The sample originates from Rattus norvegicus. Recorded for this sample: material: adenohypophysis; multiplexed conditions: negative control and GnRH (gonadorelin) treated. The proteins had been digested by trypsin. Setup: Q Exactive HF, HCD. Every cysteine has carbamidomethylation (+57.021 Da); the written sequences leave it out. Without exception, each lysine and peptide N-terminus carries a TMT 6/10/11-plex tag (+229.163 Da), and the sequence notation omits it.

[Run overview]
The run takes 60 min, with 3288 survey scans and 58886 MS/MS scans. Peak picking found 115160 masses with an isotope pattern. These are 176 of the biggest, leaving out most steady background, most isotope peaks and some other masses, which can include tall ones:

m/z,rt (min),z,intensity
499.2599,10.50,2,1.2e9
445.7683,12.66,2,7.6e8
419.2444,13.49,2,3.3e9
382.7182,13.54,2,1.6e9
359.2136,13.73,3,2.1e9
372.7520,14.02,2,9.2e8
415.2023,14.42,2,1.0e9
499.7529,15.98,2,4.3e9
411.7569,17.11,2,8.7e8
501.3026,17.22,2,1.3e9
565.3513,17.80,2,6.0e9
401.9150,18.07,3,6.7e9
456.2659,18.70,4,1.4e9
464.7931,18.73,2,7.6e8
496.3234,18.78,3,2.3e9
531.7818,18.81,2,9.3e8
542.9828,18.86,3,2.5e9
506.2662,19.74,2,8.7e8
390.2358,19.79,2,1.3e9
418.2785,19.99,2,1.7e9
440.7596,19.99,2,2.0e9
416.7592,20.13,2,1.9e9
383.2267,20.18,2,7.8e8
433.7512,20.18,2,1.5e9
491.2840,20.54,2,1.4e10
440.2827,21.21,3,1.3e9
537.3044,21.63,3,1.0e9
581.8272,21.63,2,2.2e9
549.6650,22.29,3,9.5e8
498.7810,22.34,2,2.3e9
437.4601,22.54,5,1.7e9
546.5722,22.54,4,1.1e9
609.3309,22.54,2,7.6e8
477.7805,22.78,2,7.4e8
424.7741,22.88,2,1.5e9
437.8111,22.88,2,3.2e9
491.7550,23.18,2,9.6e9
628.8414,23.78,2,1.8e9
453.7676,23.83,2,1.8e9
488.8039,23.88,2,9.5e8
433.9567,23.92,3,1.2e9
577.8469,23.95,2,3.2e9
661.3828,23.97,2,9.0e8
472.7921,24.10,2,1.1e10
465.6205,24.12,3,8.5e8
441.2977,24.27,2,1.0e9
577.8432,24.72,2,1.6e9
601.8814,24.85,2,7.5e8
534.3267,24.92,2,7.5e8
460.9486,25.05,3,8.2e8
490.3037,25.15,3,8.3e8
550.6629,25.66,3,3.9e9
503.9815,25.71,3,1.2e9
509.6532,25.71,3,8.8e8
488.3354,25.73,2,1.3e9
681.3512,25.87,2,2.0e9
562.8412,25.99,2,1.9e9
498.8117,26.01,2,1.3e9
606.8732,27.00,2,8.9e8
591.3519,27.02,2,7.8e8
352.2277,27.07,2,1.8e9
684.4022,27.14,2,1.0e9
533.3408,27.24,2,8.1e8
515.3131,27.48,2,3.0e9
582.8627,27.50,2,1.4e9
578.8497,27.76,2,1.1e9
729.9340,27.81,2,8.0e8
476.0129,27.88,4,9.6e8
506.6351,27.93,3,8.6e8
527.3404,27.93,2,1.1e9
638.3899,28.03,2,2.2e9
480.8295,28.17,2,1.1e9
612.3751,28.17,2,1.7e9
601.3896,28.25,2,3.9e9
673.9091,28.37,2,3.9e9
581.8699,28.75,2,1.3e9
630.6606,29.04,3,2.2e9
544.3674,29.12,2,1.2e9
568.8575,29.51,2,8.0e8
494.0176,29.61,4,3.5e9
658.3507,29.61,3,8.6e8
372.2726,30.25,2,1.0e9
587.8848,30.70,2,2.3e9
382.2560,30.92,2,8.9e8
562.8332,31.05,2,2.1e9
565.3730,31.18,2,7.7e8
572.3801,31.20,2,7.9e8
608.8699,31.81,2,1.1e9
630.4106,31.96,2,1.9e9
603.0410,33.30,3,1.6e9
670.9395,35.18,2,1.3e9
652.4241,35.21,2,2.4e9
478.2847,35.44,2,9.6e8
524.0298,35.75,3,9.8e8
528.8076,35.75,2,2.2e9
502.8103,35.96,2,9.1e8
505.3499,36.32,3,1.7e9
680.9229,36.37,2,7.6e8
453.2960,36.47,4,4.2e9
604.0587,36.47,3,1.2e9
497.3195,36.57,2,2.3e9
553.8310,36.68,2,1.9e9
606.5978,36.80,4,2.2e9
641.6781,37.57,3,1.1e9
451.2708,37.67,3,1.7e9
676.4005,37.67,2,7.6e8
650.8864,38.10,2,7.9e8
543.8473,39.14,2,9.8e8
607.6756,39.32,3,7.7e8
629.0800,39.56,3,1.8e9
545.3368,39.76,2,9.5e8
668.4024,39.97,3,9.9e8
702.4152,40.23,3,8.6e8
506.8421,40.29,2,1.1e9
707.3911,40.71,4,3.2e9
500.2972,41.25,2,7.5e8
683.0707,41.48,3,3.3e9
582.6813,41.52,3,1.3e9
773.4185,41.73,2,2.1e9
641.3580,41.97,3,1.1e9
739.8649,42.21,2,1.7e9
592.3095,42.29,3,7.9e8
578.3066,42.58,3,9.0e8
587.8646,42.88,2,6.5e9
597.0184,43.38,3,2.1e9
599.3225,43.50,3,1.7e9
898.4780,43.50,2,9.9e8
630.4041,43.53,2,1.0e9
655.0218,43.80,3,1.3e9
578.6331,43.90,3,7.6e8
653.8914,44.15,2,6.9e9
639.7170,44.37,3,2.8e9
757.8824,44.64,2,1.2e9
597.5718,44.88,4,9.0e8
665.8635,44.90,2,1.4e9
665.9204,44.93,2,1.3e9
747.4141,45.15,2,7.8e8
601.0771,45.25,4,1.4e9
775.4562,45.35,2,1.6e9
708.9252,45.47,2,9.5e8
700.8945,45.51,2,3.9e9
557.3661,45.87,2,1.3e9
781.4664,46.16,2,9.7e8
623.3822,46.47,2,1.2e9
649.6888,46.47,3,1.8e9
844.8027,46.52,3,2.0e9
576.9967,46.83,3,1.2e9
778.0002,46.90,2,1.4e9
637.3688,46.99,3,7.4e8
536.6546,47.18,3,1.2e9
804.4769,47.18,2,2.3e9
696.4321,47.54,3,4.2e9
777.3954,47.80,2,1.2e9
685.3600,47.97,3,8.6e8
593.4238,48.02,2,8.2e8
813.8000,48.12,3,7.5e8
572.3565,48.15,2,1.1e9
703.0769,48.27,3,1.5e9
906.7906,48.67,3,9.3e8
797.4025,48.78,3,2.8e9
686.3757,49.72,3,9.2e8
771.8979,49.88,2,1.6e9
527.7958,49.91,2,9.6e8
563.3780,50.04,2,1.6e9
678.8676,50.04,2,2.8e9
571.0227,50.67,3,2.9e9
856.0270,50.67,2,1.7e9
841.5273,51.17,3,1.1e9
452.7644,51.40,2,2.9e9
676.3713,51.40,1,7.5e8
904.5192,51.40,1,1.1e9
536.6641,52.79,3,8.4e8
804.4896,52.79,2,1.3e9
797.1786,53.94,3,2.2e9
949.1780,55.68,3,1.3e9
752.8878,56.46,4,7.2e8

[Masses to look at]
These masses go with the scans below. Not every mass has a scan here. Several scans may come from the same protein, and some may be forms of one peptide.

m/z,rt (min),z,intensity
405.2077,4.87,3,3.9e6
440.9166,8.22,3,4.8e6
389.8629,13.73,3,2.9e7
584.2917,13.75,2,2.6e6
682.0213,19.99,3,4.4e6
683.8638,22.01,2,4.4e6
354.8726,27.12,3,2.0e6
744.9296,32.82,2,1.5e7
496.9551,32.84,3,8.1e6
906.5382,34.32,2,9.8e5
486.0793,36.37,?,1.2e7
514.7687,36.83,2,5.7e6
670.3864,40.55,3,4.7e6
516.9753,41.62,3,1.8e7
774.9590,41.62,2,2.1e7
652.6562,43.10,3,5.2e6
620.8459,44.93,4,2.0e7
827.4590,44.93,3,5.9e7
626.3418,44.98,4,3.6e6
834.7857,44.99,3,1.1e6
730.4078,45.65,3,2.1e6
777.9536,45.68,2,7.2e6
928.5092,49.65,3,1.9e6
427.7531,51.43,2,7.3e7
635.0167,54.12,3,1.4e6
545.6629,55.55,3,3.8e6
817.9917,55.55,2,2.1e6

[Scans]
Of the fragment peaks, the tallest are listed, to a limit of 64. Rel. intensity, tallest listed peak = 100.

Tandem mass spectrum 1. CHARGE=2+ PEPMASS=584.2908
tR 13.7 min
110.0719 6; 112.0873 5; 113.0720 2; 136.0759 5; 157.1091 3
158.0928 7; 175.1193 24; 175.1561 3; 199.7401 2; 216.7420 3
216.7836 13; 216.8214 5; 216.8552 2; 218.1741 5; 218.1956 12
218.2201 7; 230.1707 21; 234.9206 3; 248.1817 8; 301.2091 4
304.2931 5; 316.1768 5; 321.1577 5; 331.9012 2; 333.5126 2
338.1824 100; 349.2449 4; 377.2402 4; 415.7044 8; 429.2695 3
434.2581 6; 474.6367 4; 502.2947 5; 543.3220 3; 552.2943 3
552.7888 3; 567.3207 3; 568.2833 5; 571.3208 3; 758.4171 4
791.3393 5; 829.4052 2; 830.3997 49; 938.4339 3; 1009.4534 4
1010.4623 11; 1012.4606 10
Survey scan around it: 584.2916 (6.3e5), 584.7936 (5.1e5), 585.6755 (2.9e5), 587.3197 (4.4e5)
Annotated peaks:
110.0719 imm. H
112.0873 imm. R-NH3
136.0759 imm. Y
157.1091 y1-H2O+
158.0928 y1-NH3+
175.1193 y1+
230.1707 cleaved tag
321.1577 y2-NH3+
338.1824 y2+
349.2449 a1+
377.2402 b1+
415.7044 b6++
434.2581 b2+
543.3220 a3+
571.3208 b3+
791.3393 y7+
830.3997 b6+
First choice: FGHGSDYR - highly likely
From: SAFB-like transcription modulator (Sltm, A0A0G2K904)

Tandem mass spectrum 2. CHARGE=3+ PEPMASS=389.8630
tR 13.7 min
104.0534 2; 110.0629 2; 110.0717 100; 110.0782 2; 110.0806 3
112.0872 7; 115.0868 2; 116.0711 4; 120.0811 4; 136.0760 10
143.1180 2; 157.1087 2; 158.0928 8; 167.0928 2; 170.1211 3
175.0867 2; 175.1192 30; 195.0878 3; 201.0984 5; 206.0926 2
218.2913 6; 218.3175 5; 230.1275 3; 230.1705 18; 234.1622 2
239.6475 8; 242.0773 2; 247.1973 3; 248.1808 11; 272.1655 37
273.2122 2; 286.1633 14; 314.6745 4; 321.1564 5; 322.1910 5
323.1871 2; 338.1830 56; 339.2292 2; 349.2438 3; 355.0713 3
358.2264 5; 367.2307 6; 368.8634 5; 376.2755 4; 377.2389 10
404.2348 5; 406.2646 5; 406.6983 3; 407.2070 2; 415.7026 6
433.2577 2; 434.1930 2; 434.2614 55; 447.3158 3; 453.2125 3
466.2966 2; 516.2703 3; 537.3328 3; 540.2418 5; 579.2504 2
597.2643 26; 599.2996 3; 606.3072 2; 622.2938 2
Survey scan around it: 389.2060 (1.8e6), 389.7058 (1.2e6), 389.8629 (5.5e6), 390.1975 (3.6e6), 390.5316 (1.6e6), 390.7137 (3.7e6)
Same neutral mass as scan 1, in a different charge state and at about the same time. Shared peaks include that scan's b1+, b2+, b6++, y1+ and y2+.
Annotated peaks:
110.0717 imm. H
112.0872 imm. R-NH3
120.0811 imm. F
136.0760 imm. Y
157.1087 y1-H2O+
158.0928 y1-NH3+
167.0928 internal GH-CO
175.1192 y1+
195.0878 internal GH
230.1705 cleaved tag
286.1633 b3++
314.6745 b4++
321.1564 y2-NH3+
338.1830 y2+
349.2438 a1+
377.2389 b1+
406.2646 a2+
406.6983 b6-H2O++
415.7026 b6++
434.2614 b2+
453.2125 y3+
540.2418 y4+
579.2504 y5-H2O+
597.2643 y5+
First choice: FGHGSDYR - almost certain
From: SAFB-like transcription modulator (Sltm, A0A0G2K904)

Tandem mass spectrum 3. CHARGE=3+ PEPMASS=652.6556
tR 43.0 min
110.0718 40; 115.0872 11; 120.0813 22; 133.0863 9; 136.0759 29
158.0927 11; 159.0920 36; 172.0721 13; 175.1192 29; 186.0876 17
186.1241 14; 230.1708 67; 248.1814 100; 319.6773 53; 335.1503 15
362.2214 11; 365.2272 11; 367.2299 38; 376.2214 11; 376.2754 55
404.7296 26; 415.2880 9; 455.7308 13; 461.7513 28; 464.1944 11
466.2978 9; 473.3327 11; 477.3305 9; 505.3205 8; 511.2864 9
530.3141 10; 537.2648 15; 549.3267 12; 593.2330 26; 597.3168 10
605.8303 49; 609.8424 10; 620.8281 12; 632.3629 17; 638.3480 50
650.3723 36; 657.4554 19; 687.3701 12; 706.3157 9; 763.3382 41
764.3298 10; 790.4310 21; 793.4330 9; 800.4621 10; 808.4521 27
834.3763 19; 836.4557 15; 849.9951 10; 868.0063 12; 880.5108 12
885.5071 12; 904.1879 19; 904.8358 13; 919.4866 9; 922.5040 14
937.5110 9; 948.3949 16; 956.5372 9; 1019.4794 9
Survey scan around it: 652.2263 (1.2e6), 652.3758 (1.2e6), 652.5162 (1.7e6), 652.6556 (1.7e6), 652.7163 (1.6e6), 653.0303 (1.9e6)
Annotated peaks:
120.0813 imm. F
158.0927 y1-NH3+
159.0920 imm. W
175.1192 y1+
230.1708 cleaved tag
335.1503 y2+
464.1944 y3+
549.3267 b3+
593.2330 y4+
632.3629 b4-H2O+
650.3723 b4+
706.3157 y5+
763.3382 y6+
808.4521 a5+
834.3763 y7+
836.4557 b5+
919.4866 b6-H2O+
937.5110 b6+
First choice: AFTTWTANAGIEECR - almost certain
From: Peroxisomal acyl-coenzyme A oxidase 1 (Acox1, P07872)

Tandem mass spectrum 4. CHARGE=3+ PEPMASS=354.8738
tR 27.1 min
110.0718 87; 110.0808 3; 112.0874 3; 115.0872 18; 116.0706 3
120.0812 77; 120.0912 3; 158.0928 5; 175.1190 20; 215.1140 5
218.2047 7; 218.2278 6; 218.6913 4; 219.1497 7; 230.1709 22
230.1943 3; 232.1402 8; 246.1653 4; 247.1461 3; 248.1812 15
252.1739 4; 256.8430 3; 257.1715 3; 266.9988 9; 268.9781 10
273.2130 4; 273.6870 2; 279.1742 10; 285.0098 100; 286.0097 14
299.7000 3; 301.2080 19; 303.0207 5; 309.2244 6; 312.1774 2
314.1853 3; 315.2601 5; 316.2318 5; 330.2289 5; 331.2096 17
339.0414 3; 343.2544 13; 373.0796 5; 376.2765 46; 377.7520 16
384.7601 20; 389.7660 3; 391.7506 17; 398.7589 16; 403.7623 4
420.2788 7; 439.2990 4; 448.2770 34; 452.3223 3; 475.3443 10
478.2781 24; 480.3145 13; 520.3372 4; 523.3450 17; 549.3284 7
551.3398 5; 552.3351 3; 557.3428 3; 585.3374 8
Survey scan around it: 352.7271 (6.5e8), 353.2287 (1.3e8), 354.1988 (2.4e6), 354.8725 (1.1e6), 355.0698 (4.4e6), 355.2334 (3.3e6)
Annotated peaks:
110.0718 imm. H
112.0874 imm. R-NH3
120.0812 imm. F
158.0928 y1-NH3+
175.1190 y1+
215.1140 y2-NH3+
230.1709 cleaved tag
232.1402 y2+
273.2130 a1+
301.2080 b1+
314.1853 y3-NH3+
331.2096 y3+
420.2788 a2+
448.2770 b2+
478.2781 y4+
557.3428 a3+
585.3374 b3+
First choice: AFHFVGR - almost certain
From: Peroxisomal acyl-coenzyme A oxidase 1 (Acox1, P07872)

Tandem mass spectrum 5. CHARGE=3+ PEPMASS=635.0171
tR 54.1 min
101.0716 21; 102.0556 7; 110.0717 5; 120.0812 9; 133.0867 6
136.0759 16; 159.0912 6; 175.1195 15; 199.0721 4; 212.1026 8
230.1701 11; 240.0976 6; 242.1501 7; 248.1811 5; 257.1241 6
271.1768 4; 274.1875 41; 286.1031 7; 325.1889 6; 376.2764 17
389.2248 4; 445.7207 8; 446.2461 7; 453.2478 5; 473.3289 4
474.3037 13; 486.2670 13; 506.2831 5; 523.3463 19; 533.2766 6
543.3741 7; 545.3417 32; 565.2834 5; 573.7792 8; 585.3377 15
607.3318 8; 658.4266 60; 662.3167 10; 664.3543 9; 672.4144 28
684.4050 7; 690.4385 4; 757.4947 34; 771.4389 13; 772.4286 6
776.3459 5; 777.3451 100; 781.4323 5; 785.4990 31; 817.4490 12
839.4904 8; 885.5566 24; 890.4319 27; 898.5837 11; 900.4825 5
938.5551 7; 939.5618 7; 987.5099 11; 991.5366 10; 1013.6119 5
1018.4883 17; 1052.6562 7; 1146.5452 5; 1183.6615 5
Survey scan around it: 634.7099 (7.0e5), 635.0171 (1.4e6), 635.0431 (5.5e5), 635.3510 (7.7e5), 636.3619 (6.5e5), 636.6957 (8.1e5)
Annotated peaks:
101.0716 imm. Q
102.0556 imm. E
175.1195 y1+
230.1701 cleaved tag
242.1501 internal LQ
257.1241 internal QQ
271.1768 y2-NH3+
446.2461 b2+
474.3037 y4+
533.2766 b3+
545.3417 y5+
658.4266 y6+
662.3167 b4+
757.4947 y7+
777.3451 b5+
885.5566 y8+
890.4319 b6+
1013.6119 y9+
1018.4883 b7+
1146.5452 b8+
First choice: SESEDLQQVIASVLR - almost certain
From: Adenomatous polyposis coli protein (Apc, P70478)

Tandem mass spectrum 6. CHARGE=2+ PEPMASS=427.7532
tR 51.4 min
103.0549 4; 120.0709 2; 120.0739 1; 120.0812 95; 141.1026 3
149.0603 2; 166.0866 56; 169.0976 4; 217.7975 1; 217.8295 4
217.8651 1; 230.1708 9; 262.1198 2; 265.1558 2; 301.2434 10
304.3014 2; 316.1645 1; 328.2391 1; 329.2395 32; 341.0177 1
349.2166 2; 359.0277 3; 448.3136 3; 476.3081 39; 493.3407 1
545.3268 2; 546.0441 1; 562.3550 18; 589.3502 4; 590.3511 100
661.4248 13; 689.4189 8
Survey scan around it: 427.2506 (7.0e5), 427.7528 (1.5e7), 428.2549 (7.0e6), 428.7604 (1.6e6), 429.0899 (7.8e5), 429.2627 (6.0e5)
Annotated peaks: none
First choice: no peptide assigned

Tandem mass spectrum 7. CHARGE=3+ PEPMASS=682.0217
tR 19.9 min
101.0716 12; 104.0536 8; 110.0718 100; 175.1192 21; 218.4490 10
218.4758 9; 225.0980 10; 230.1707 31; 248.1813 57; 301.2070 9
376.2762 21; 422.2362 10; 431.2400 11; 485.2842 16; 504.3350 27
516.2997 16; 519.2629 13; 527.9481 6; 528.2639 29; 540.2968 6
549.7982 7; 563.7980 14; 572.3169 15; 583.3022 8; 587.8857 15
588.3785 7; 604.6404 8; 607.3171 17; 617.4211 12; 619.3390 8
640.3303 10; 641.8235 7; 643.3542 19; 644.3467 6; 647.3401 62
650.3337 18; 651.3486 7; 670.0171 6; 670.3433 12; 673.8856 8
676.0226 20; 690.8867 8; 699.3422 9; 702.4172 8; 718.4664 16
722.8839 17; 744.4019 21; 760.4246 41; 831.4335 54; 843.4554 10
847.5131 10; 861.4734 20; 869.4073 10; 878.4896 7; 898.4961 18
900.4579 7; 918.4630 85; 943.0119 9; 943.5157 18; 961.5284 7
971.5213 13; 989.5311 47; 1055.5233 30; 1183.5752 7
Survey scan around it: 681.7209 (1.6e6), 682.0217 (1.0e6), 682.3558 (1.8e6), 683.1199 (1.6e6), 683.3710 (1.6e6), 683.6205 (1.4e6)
Annotated peaks:
101.0716 imm. Q
104.0536 imm. M
110.0718 imm. H
175.1192 y1+
225.0980 internal HS
230.1707 cleaved tag
485.2842 y4+
516.2997 b4+
519.2629 y10-H2O++
528.2639 y10++
563.7980 b9++
572.3169 y5+
607.3171 b10++
641.8235 b11-H2O++
643.3542 y6+
647.3401 b5+
676.0226 parent-H2O+++
744.4019 y7+
760.4246 b6+
831.4335 y8+
843.4554 b7-H2O+
861.4734 b7+
900.4579 y9-H2O+
918.4630 y9+
971.5213 b8-H2O+
989.5311 b8+
1055.5233 y10+
1183.5752 y11+
First choice: TGAGMITQHSSTASPVNR - almost certain
From: SAFB-like transcription modulator (Sltm, A0A0G2K904)

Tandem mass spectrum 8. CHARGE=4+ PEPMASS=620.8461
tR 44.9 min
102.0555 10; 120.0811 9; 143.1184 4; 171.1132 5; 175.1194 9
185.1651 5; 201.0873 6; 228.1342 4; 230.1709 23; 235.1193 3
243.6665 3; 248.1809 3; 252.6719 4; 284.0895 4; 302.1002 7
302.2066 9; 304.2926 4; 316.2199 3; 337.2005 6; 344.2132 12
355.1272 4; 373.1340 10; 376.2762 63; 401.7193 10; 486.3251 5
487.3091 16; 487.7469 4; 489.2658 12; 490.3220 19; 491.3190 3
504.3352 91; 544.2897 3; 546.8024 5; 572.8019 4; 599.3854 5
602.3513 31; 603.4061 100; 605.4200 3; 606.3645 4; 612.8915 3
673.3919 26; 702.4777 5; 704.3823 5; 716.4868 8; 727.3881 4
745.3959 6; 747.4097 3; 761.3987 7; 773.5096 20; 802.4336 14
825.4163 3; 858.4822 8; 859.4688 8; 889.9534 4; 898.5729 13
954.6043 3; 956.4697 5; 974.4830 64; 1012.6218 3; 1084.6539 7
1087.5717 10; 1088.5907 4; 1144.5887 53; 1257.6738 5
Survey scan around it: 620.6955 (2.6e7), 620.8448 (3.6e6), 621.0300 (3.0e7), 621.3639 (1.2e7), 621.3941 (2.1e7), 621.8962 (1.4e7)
Annotated peaks:
102.0555 imm. E
120.0811 imm. F
230.1709 cleaved tag
284.0895 internal DGE-H2O
302.1002 internal DGE
302.2066 y3++
376.2762 y1+
487.3091 a3+
490.3220 y2+
546.8024 b8++
603.4061 y3+
702.4777 y4+
704.3823 b11++
727.3881 b5-H2O+
745.3959 b5+
761.3987 b12++
858.4822 b6+
889.9534 b14++
First choice: LDGETIPHFPANQEVLNK - almost certain
From: Adenylosuccinate synthetase isozyme 2 (Adss2, A6JGD7)
Likely co-fragmented peptide: CVIAEGDLGIVQK, charge 3, m/z 620.70; its peaks: y2+ 504.3352, b4+ 673.3919, y4+ 716.4868, y5+ 773.5096, b5+ 802.4336, b7+ 974.4830, b8+ 1087.5717, b9+ 1144.5887, b10+ 1257.6738

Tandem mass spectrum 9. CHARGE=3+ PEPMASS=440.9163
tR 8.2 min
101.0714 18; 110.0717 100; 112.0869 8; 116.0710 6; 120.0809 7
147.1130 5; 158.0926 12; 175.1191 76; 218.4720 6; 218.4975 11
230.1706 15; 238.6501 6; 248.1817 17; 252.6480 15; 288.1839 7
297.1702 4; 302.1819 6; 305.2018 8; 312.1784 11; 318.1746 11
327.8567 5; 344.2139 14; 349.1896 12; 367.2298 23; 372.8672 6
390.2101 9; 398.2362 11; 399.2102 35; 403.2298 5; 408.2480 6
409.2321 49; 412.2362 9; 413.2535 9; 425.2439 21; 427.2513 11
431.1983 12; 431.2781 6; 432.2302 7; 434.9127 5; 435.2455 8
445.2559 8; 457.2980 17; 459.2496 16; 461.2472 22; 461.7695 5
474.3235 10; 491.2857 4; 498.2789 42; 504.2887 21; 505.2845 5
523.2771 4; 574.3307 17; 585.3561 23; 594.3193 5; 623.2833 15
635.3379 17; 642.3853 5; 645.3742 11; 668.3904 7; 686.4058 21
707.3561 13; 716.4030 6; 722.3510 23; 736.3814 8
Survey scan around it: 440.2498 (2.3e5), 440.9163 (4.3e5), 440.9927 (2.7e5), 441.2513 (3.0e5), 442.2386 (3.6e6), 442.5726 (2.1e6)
Annotated peaks:
101.0714 imm. Q
110.0717 imm. H
112.0869 imm. R-NH3
158.0926 y1-NH3+
175.1191 y1+
230.1706 cleaved tag
312.1784 y2+
318.1746 y5++
344.2139 b1+
399.2102 y3+
403.2298 b5-H2O++
412.2362 b5++
434.9127 parent-H2O+++
435.2455 parent-NH3+++
457.2980 b2+
461.7695 b6++
498.2789 y4+
505.2845 b7++
585.3561 b3+
635.3379 y5+
668.3904 b4-H2O+
686.4058 b4+
736.3814 y6+
First choice: NLQTHVSHR - almost certain
From: Peroxisomal acyl-coenzyme A oxidase 1 (Acox1, P07872)

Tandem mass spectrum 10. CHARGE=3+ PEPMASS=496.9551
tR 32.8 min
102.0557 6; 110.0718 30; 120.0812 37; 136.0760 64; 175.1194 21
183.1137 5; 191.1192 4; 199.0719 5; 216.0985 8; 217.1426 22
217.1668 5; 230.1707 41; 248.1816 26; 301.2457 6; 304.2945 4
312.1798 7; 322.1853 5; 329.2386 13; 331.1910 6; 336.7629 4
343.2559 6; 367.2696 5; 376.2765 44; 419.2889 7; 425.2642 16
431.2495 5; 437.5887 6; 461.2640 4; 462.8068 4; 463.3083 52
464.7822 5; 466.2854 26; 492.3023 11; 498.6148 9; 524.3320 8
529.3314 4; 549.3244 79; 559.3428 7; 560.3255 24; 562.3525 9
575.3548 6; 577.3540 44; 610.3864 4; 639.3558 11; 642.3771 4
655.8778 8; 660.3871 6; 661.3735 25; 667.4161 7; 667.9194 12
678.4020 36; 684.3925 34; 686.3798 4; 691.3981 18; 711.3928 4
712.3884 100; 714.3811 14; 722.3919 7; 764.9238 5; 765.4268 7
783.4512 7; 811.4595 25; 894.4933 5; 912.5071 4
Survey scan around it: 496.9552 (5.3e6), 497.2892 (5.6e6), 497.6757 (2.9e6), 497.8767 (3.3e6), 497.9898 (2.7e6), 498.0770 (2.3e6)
Annotated peaks:
136.0760 imm. Y
216.0985 internal TN
230.1707 cleaved tag
301.2457 a1+
329.2386 b1+
331.1910 y4-NH3++
376.2765 y1+
463.3083 y2+
492.3023 b2+
549.3244 b3+
559.3428 y3-H2O+
560.3255 y3-NH3+
577.3540 y3+
660.3871 y4-H2O+
661.3735 y4-NH3+
678.4020 y4+
684.3925 a4+
712.3884 b4+
811.4595 b5+
894.4933 b6-H2O+
912.5071 b6+
First choice: VYGYVTNSK - almost certain
From: Trafficking protein particle complex subunit 2-like protein (Trappc2l, B2RYU6)

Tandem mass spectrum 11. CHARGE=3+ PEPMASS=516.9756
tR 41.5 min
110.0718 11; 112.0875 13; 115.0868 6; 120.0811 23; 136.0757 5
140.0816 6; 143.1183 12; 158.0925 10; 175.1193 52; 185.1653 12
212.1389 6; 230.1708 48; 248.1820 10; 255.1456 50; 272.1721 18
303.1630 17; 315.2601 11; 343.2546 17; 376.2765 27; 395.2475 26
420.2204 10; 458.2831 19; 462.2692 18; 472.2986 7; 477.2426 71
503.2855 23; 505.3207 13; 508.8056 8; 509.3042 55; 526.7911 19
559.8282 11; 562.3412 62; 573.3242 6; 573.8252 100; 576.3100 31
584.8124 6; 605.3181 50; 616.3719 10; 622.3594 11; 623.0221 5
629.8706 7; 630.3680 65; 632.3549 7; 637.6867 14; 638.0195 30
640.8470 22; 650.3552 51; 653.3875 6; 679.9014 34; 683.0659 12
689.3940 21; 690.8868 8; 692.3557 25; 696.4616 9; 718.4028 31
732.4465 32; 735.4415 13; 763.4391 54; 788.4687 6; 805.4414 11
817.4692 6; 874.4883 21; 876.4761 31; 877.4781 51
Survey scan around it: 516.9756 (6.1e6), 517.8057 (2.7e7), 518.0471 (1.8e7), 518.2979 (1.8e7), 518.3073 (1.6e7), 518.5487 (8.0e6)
Annotated peaks:
230.1708 cleaved tag
376.2765 y1+
458.2831 b2+
505.3207 y2+
562.3412 y3+
605.3181 b3+
718.4028 b4+
732.4465 y5+
817.4692 b5+
874.4883 b6+
First choice: EVM(+15.99)IVGIGEK - almost certain
From: ATP synthase F(1) complex subunit gamma, mitochondrial (Atp5f1c, P35435)

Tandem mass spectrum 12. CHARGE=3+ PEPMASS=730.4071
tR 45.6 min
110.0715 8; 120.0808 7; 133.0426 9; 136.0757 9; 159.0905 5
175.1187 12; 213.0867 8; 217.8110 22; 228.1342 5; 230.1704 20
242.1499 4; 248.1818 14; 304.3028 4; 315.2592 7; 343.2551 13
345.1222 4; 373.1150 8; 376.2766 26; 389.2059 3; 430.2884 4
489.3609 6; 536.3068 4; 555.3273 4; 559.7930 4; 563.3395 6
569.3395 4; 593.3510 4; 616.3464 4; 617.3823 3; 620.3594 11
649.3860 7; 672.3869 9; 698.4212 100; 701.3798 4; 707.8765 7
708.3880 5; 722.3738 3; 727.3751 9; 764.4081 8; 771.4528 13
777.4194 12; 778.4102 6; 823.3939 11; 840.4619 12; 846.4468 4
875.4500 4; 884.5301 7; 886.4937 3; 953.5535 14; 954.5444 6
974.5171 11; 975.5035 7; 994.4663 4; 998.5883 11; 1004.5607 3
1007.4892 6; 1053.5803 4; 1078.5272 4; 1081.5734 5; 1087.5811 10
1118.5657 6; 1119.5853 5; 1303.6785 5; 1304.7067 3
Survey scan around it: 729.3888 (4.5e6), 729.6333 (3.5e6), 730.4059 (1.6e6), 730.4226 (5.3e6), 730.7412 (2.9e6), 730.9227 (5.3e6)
Annotated peaks:
133.0426 imm. C(cam)
230.1704 cleaved tag
376.2766 y1+
489.3609 y2+
649.3860 y3+
672.3869 b4+
701.3798 y10-NH3++
764.4081 y4+
771.4528 b5+
875.4500 y5-H2O+
884.5301 b6+
998.5883 b7+
1007.4892 y6+
1078.5272 y7+
First choice: VQTNVLNIANEDCIK - almost certain
From: Teneurin transmembrane protein 3 (Tenm3, A0ABK0M886)

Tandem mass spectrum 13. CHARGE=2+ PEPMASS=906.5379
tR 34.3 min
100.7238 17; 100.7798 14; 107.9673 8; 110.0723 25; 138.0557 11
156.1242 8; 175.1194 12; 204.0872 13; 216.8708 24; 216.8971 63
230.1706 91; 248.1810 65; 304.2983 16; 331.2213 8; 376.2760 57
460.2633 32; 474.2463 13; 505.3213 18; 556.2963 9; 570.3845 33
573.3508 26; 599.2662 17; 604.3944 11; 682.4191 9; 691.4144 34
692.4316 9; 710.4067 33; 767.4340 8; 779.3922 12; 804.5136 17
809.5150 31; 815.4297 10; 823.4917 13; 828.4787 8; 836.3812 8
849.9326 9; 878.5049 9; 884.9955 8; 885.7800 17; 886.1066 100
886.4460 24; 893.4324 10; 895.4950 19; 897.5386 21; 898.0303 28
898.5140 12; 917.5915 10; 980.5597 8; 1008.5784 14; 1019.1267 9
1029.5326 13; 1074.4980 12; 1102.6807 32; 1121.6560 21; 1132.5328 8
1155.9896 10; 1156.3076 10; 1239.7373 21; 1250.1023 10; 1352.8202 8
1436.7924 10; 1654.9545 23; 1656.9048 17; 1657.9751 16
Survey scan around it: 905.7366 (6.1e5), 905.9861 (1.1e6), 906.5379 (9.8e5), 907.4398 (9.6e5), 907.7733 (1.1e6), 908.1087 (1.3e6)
Annotated peaks:
110.0723 imm. H
230.1706 cleaved tag
331.2213 b1+
376.2760 y1+
460.2633 b2+
505.3213 y2+
573.3508 b3+
604.3944 y3+
682.4191 a4+
691.4144 y4+
710.4067 b4+
767.4340 b5+
804.5136 y5+
895.4950 b6+
897.5386 parent-H2O++
898.0303 parent-NH3++
917.5915 y6+
1008.5784 b7+
1102.6807 y8+
1121.6560 b8+
1239.7373 y9+
1352.8202 y10+
1436.7924 b11+
First choice: TELHGQLISVEK - almost certain
From: SAFB-like transcription modulator (Sltm, A0A0G2K904)

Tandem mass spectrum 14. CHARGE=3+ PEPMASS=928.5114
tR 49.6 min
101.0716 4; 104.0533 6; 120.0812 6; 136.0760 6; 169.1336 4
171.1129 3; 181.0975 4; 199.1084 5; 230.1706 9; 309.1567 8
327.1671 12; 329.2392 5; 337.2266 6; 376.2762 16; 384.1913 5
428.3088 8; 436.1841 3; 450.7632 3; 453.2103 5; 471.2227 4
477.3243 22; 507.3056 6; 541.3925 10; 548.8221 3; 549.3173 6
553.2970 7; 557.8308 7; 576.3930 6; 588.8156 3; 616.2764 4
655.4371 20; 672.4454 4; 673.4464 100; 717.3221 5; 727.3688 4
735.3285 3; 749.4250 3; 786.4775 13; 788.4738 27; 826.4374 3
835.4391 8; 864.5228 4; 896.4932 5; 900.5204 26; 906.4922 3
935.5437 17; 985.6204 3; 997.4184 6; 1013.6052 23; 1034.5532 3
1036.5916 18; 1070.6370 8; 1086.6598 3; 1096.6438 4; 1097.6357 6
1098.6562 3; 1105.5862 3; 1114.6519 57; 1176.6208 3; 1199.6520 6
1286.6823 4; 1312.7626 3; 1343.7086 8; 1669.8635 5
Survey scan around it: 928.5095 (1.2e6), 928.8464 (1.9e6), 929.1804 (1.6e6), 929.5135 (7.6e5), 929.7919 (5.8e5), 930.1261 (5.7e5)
Annotated peaks:
101.0716 imm. Q
104.0533 imm. M
120.0812 imm. F
136.0760 imm. Y
171.1129 internal TP-CO
181.0975 internal TP-H2O
199.1084 internal TP
230.1706 cleaved tag
309.1567 internal PTQ-H2O
327.1671 internal PTQ
329.2392 b1+
337.2266 y4++
376.2762 y1+
384.1913 internal PTQG
428.3088 b2+
436.1841 internal QGSY
471.2227 internal PTQGS
477.3243 y2+
541.3925 b3+
576.3930 y3+
655.4371 b4+
673.4464 y4+
786.4775 b5+
788.4738 y5+
826.4374 y13-H2O++
835.4391 y13++
900.5204 b6+
935.5437 y6+
1013.6052 b7+
1036.5916 y7+
1086.6598 a8+
1096.6438 b8-H2O+
1097.6357 b8-NH3+
1114.6519 b8+
1199.6520 y8+
1286.6823 y9+
1312.7626 b10+
1343.7086 y10+
1669.8635 y13+
First choice: VVLNMNLTPTQGSYTFDPVTK - almost certain
From: AP-3 complex subunit mu-1 (Ap3m1, P53676)

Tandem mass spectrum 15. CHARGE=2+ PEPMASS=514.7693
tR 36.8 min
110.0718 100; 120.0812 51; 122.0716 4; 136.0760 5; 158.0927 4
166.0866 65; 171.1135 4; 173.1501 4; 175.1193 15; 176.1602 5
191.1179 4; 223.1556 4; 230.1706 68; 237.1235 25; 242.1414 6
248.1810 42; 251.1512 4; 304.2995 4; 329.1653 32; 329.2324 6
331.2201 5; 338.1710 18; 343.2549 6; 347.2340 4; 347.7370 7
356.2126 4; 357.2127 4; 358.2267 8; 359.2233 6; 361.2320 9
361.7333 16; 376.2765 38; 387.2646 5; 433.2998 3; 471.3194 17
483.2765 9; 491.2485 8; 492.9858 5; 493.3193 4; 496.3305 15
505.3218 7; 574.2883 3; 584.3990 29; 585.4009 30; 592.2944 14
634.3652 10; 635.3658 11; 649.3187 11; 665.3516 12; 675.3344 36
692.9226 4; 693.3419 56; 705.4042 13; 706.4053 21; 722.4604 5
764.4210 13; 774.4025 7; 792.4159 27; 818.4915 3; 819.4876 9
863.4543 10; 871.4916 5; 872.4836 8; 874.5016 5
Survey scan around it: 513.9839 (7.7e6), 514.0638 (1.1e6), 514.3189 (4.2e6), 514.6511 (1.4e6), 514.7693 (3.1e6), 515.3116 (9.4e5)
Annotated peaks:
120.0812 imm. F
166.0866 y1+
230.1706 cleaved tag
237.1235 y2+
331.2201 b1+
491.2485 b2+
574.2883 b3-H2O+
592.2944 b3+
665.3516 a4+
675.3344 b4-H2O+
693.3419 b4+
764.4210 a5+
774.4025 b5-H2O+
792.4159 b5+
863.4543 b6+
First choice: TCTTVAF - almost certain
From: Large ribosomal subunit protein eL8 (Rpl7a, P62425)

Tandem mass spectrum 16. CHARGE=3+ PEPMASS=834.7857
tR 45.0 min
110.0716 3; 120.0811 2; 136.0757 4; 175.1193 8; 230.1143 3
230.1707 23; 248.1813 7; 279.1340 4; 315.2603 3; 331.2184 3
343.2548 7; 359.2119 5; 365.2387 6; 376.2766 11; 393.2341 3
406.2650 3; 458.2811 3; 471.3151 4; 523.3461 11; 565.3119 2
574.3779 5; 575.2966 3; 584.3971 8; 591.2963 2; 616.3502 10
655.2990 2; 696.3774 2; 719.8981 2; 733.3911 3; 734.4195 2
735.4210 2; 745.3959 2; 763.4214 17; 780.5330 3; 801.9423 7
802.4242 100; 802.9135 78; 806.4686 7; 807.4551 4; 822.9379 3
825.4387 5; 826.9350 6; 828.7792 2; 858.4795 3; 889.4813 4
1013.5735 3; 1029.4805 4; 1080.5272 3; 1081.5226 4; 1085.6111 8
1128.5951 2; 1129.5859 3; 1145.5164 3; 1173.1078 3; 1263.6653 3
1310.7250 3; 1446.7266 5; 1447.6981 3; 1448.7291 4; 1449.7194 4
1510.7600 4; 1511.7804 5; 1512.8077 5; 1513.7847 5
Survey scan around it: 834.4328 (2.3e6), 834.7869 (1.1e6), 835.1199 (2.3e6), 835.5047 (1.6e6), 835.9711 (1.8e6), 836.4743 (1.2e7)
Annotated peaks:
110.0716 imm. H
120.0811 imm. F
230.1707 cleaved tag
315.2603 a1+
343.2548 b1+
376.2766 y1+
458.2811 b2+
745.3959 b5+
822.9379 y12++
825.4387 b13++
828.7792 parent-H2O+++
858.4795 b6+
First choice: LDGETIPHFPANQEVLNK plus a sodium ion in place of a proton (+21.982 Da), site not determined - about even
From: Adenylosuccinate synthetase isozyme 2 (Adss2, A6JGD7), if the peptide is right

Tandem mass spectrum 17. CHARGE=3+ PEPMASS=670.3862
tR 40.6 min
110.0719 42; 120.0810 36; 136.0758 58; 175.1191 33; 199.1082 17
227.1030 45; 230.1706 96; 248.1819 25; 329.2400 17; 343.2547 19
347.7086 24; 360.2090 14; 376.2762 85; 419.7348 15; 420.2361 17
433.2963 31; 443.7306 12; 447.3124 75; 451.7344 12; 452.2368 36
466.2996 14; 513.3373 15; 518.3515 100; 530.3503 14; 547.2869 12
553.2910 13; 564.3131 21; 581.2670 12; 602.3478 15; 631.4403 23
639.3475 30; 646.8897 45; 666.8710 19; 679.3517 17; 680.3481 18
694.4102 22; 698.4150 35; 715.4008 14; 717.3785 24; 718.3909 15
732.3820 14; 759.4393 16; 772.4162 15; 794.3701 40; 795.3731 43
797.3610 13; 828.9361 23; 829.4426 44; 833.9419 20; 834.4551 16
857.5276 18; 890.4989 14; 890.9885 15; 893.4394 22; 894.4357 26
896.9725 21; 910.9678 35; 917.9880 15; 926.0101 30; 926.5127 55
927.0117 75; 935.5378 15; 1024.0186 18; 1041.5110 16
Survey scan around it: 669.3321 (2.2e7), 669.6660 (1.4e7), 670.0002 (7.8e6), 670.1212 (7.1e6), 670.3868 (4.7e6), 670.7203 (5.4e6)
Annotated peaks:
230.1706 cleaved tag
343.2547 b1+
376.2762 y1+
433.2963 y2+
602.3478 b3+
646.8897 y7++
666.8710 b7++
717.3785 b4+
732.3820 b8++
833.9419 y10++
First choice: LMQDKEEMIGK - almost certain
From: PRKC apoptosis WT1 regulator protein (Pawr, Q62627)

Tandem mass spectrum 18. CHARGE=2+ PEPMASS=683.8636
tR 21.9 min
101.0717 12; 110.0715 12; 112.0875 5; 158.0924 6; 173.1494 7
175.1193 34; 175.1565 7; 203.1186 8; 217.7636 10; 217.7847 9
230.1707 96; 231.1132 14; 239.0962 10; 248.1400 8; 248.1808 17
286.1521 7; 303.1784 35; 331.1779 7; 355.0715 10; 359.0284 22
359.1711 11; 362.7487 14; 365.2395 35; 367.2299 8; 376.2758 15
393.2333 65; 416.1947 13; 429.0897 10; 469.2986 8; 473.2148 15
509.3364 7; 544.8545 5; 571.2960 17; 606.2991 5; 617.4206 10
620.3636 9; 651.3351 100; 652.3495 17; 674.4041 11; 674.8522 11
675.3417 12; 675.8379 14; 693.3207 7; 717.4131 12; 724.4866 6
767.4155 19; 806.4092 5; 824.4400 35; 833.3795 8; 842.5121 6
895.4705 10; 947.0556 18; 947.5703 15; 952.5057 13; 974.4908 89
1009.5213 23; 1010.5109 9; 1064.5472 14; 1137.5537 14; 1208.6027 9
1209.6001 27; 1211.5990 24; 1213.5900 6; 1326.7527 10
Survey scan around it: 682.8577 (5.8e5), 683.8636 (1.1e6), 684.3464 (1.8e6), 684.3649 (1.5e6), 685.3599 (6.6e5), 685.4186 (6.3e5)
Annotated peaks:
101.0717 imm. Q
112.0875 imm. R-NH3
158.0924 y1-NH3+
175.1193 y1+
230.1707 cleaved tag
286.1521 y2-NH3+
303.1784 y2+
365.2395 a1+
393.2333 b1+
674.4041 b4+
674.8522 parent-H2O++
675.3417 parent-NH3++
675.8379 parent-NH3++ isotope
693.3207 y6+
806.4092 y7+
974.4908 y9+
1064.5472 b8+
First choice: YPAISSSEQR - almost certain
From: Elongation factor for RNA polymerase II (Ell, D4A753)

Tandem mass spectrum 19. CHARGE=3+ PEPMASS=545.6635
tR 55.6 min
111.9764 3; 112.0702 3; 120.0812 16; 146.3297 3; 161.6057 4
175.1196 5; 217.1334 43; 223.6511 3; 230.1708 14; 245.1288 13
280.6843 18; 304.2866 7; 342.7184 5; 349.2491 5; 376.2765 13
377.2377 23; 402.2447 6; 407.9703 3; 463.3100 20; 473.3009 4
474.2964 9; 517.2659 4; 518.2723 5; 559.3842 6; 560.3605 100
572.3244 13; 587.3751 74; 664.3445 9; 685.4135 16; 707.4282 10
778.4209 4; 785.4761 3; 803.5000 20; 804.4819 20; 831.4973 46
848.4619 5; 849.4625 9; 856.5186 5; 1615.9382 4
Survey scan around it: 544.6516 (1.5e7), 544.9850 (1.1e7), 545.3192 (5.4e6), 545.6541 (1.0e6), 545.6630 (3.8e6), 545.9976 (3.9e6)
Annotated peaks:
120.0812 imm. F
217.1334 internal PF-CO
230.1708 cleaved tag
245.1288 internal PF
280.6843 y3++
376.2765 y1+
377.2377 b1+
463.3100 y2+
474.2964 b2+
559.3842 a3+
560.3605 y3+
587.3751 b3+
707.4282 y4+
803.5000 a5+
804.4819 y5+
831.4973 b5+
First choice: FPLPFPFPSK - almost certain
From: Integrator complex subunit 14 (Ints14, Q66H58)

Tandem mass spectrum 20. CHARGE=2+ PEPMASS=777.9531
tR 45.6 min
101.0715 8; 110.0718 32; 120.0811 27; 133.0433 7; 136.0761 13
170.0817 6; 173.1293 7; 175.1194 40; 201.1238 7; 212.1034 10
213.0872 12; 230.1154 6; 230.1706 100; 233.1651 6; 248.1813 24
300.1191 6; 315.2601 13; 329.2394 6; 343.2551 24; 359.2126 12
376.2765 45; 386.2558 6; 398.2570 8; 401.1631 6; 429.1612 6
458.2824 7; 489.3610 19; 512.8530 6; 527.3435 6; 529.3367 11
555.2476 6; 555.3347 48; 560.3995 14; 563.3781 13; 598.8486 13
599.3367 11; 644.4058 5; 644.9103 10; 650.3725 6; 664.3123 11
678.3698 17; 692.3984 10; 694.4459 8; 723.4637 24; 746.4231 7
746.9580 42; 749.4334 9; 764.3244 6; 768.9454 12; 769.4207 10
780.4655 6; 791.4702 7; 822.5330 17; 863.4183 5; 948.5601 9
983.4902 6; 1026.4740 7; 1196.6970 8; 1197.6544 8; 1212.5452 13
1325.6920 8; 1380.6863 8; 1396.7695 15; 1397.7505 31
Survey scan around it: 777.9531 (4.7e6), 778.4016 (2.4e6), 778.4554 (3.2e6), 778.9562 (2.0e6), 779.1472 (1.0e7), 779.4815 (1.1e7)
Annotated peaks: none
First choice: not identified

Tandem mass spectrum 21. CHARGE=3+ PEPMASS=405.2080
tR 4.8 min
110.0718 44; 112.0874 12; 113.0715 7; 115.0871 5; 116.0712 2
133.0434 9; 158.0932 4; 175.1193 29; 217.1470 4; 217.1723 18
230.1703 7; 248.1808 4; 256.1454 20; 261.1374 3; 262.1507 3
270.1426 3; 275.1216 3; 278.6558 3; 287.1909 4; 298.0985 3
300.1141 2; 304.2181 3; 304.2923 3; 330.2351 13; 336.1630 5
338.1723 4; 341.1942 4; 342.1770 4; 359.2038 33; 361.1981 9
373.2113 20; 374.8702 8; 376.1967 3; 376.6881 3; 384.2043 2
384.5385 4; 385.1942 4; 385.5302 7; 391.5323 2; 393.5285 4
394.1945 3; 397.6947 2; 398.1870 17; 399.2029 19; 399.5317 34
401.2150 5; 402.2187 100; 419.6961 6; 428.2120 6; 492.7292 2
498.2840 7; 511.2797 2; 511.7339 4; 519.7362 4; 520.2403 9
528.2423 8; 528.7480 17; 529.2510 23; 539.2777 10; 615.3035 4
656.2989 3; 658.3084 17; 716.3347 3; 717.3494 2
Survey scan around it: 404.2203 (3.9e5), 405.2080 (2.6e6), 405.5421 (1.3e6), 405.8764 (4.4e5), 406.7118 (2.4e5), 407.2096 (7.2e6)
Annotated peaks:
110.0718 imm. H
112.0874 imm. R-NH3
133.0434 imm. C(cam)
158.0932 y1-NH3+
175.1193 y1+
230.1703 cleaved tag
261.1374 b3-H2O++
262.1507 y2+
270.1426 b3++
287.1909 b1+
298.0985 internal HC
338.1723 y5++
341.1942 y3-H2O+
342.1770 y3-NH3+
359.2038 y3+
384.2043 b2-H2O+
397.6947 y6-H2O++
398.1870 y6-NH3++
399.2029 parent-H2O+++
399.5317 parent-NH3+++
402.2187 b2+
419.6961 b5-NH3++
428.2120 b5++
498.2840 y4-NH3+
511.2797 a3+
511.7339 b7-NH3++
539.2777 b3+
658.3084 y5-NH3+
First choice: GDHCRPSR - almost certain
From: SAFB-like transcription modulator (Sltm, A0A0G2K904)

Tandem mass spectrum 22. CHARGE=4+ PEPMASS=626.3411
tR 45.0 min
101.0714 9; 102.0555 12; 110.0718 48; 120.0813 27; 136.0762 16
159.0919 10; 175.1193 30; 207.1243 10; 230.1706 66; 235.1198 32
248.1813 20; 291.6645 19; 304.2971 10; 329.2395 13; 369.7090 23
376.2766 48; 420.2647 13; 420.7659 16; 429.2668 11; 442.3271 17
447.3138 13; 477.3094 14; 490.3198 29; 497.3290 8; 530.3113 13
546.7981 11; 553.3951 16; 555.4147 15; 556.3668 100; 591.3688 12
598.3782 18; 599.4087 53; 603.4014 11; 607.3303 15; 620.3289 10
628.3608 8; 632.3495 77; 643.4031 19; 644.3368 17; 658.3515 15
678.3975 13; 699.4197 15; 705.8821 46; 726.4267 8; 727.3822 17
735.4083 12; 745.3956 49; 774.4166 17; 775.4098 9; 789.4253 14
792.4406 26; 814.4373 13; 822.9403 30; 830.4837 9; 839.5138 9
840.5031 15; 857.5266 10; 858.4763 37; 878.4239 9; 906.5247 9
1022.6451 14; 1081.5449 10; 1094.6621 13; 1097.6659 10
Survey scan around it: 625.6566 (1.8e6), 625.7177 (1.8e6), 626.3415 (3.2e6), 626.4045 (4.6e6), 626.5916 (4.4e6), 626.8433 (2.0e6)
Relative to scan 8, this peptide measures about 21.98 Da heavier. The peaks in common include scan 8's b5+, b6+, b8++, y1+, y2+ and y3+.
Annotated peaks:
101.0714 imm. Q
102.0555 imm. E
110.0718 imm. H
120.0813 imm. F
230.1706 cleaved tag
376.2766 y1+
490.3198 y2+
546.7981 b8++
603.4014 y3+
620.3289 b9++
632.3495 y9++
705.8821 y10++
727.3822 b5-H2O+
745.3956 b5+
774.4166 y11++
822.9403 y12++
830.4837 a6+
858.4763 b6+
First choice: LDGETIPHFPANQEVLNK and a sodium ion in place of a proton (+21.982 Da), position not fixed by the fragments - highly likely
From: Adenylosuccinate synthetase isozyme 2 (Adss2, A6JGD7)

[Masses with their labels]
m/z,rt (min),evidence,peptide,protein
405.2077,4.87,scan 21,GDHCRPSR,Sltm
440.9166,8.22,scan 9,NLQTHVSHR,Acox1
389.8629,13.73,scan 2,FGHGSDYR,Sltm
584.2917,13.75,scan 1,FGHGSDYR,Sltm
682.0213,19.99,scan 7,TGAGMITQHSSTASPVNR,Sltm
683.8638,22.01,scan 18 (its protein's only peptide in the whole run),YPAISSSEQR,Ell (rests on one peptide)
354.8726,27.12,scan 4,AFHFVGR,Acox1
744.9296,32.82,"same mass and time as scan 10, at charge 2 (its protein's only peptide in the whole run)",VYGYVTNSK,Trappc2l (rests on one peptide)
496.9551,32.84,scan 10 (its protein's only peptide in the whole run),VYGYVTNSK,Trappc2l (rests on one peptide)
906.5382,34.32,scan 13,TELHGQLISVEK,Sltm
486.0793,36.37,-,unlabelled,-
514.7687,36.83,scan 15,TCTTVAF,Rpl7a
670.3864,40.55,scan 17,LMQDKEEMIGK,Pawr
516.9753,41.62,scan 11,EVM(+15.99)IVGIGEK,Atp5f1c
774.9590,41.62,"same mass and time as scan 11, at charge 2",EVM(+15.99)IVGIGEK,Atp5f1c
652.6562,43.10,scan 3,AFTTWTANAGIEECR,Acox1
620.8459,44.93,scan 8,LDGETIPHFPANQEVLNK,Adss2
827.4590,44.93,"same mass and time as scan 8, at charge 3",LDGETIPHFPANQEVLNK,Adss2
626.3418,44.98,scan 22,"LDGETIPHFPANQEVLNK plus a sodium ion in place of a proton (+21.982 Da), site not determined",Adss2
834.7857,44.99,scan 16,LDGETIPHFPANQEVLNK with a sodium ion in place of a proton (+21.982 Da) (unlocalised) (only a guess),"Adss2, if the peptide is right"
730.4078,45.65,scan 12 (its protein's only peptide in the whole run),VQTNVLNIANEDCIK,Tenm3 (rests on one peptide)
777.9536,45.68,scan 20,unlabelled,-
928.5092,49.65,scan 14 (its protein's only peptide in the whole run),VVLNMNLTPTQGSYTFDPVTK,Ap3m1 (rests on one peptide)
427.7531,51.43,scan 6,unlabelled,-
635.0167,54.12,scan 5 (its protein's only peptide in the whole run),SESEDLQQVIASVLR,Apc (rests on one peptide)
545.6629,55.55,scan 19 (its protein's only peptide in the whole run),FPLPFPFPSK,Ints14 (rests on one peptide)
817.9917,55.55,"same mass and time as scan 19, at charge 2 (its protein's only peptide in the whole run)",FPLPFPFPSK,Ints14 (rests on one peptide)

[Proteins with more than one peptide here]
- Scans 1, 2, 7, 13 and 21: 4 peptides of SAFB-like transcription modulator (Sltm, A0A0G2K904). These scans cover residues 450-461, 566-573, 756-763 and 989-1006 of its 1034 residues.
- Scans 3, 4 and 9: 3 peptides of Peroxisomal acyl-coenzyme A oxidase 1 (Acox1, P07872). These scans cover residues 340-346, 379-393 and 501-509 of its 661 residues.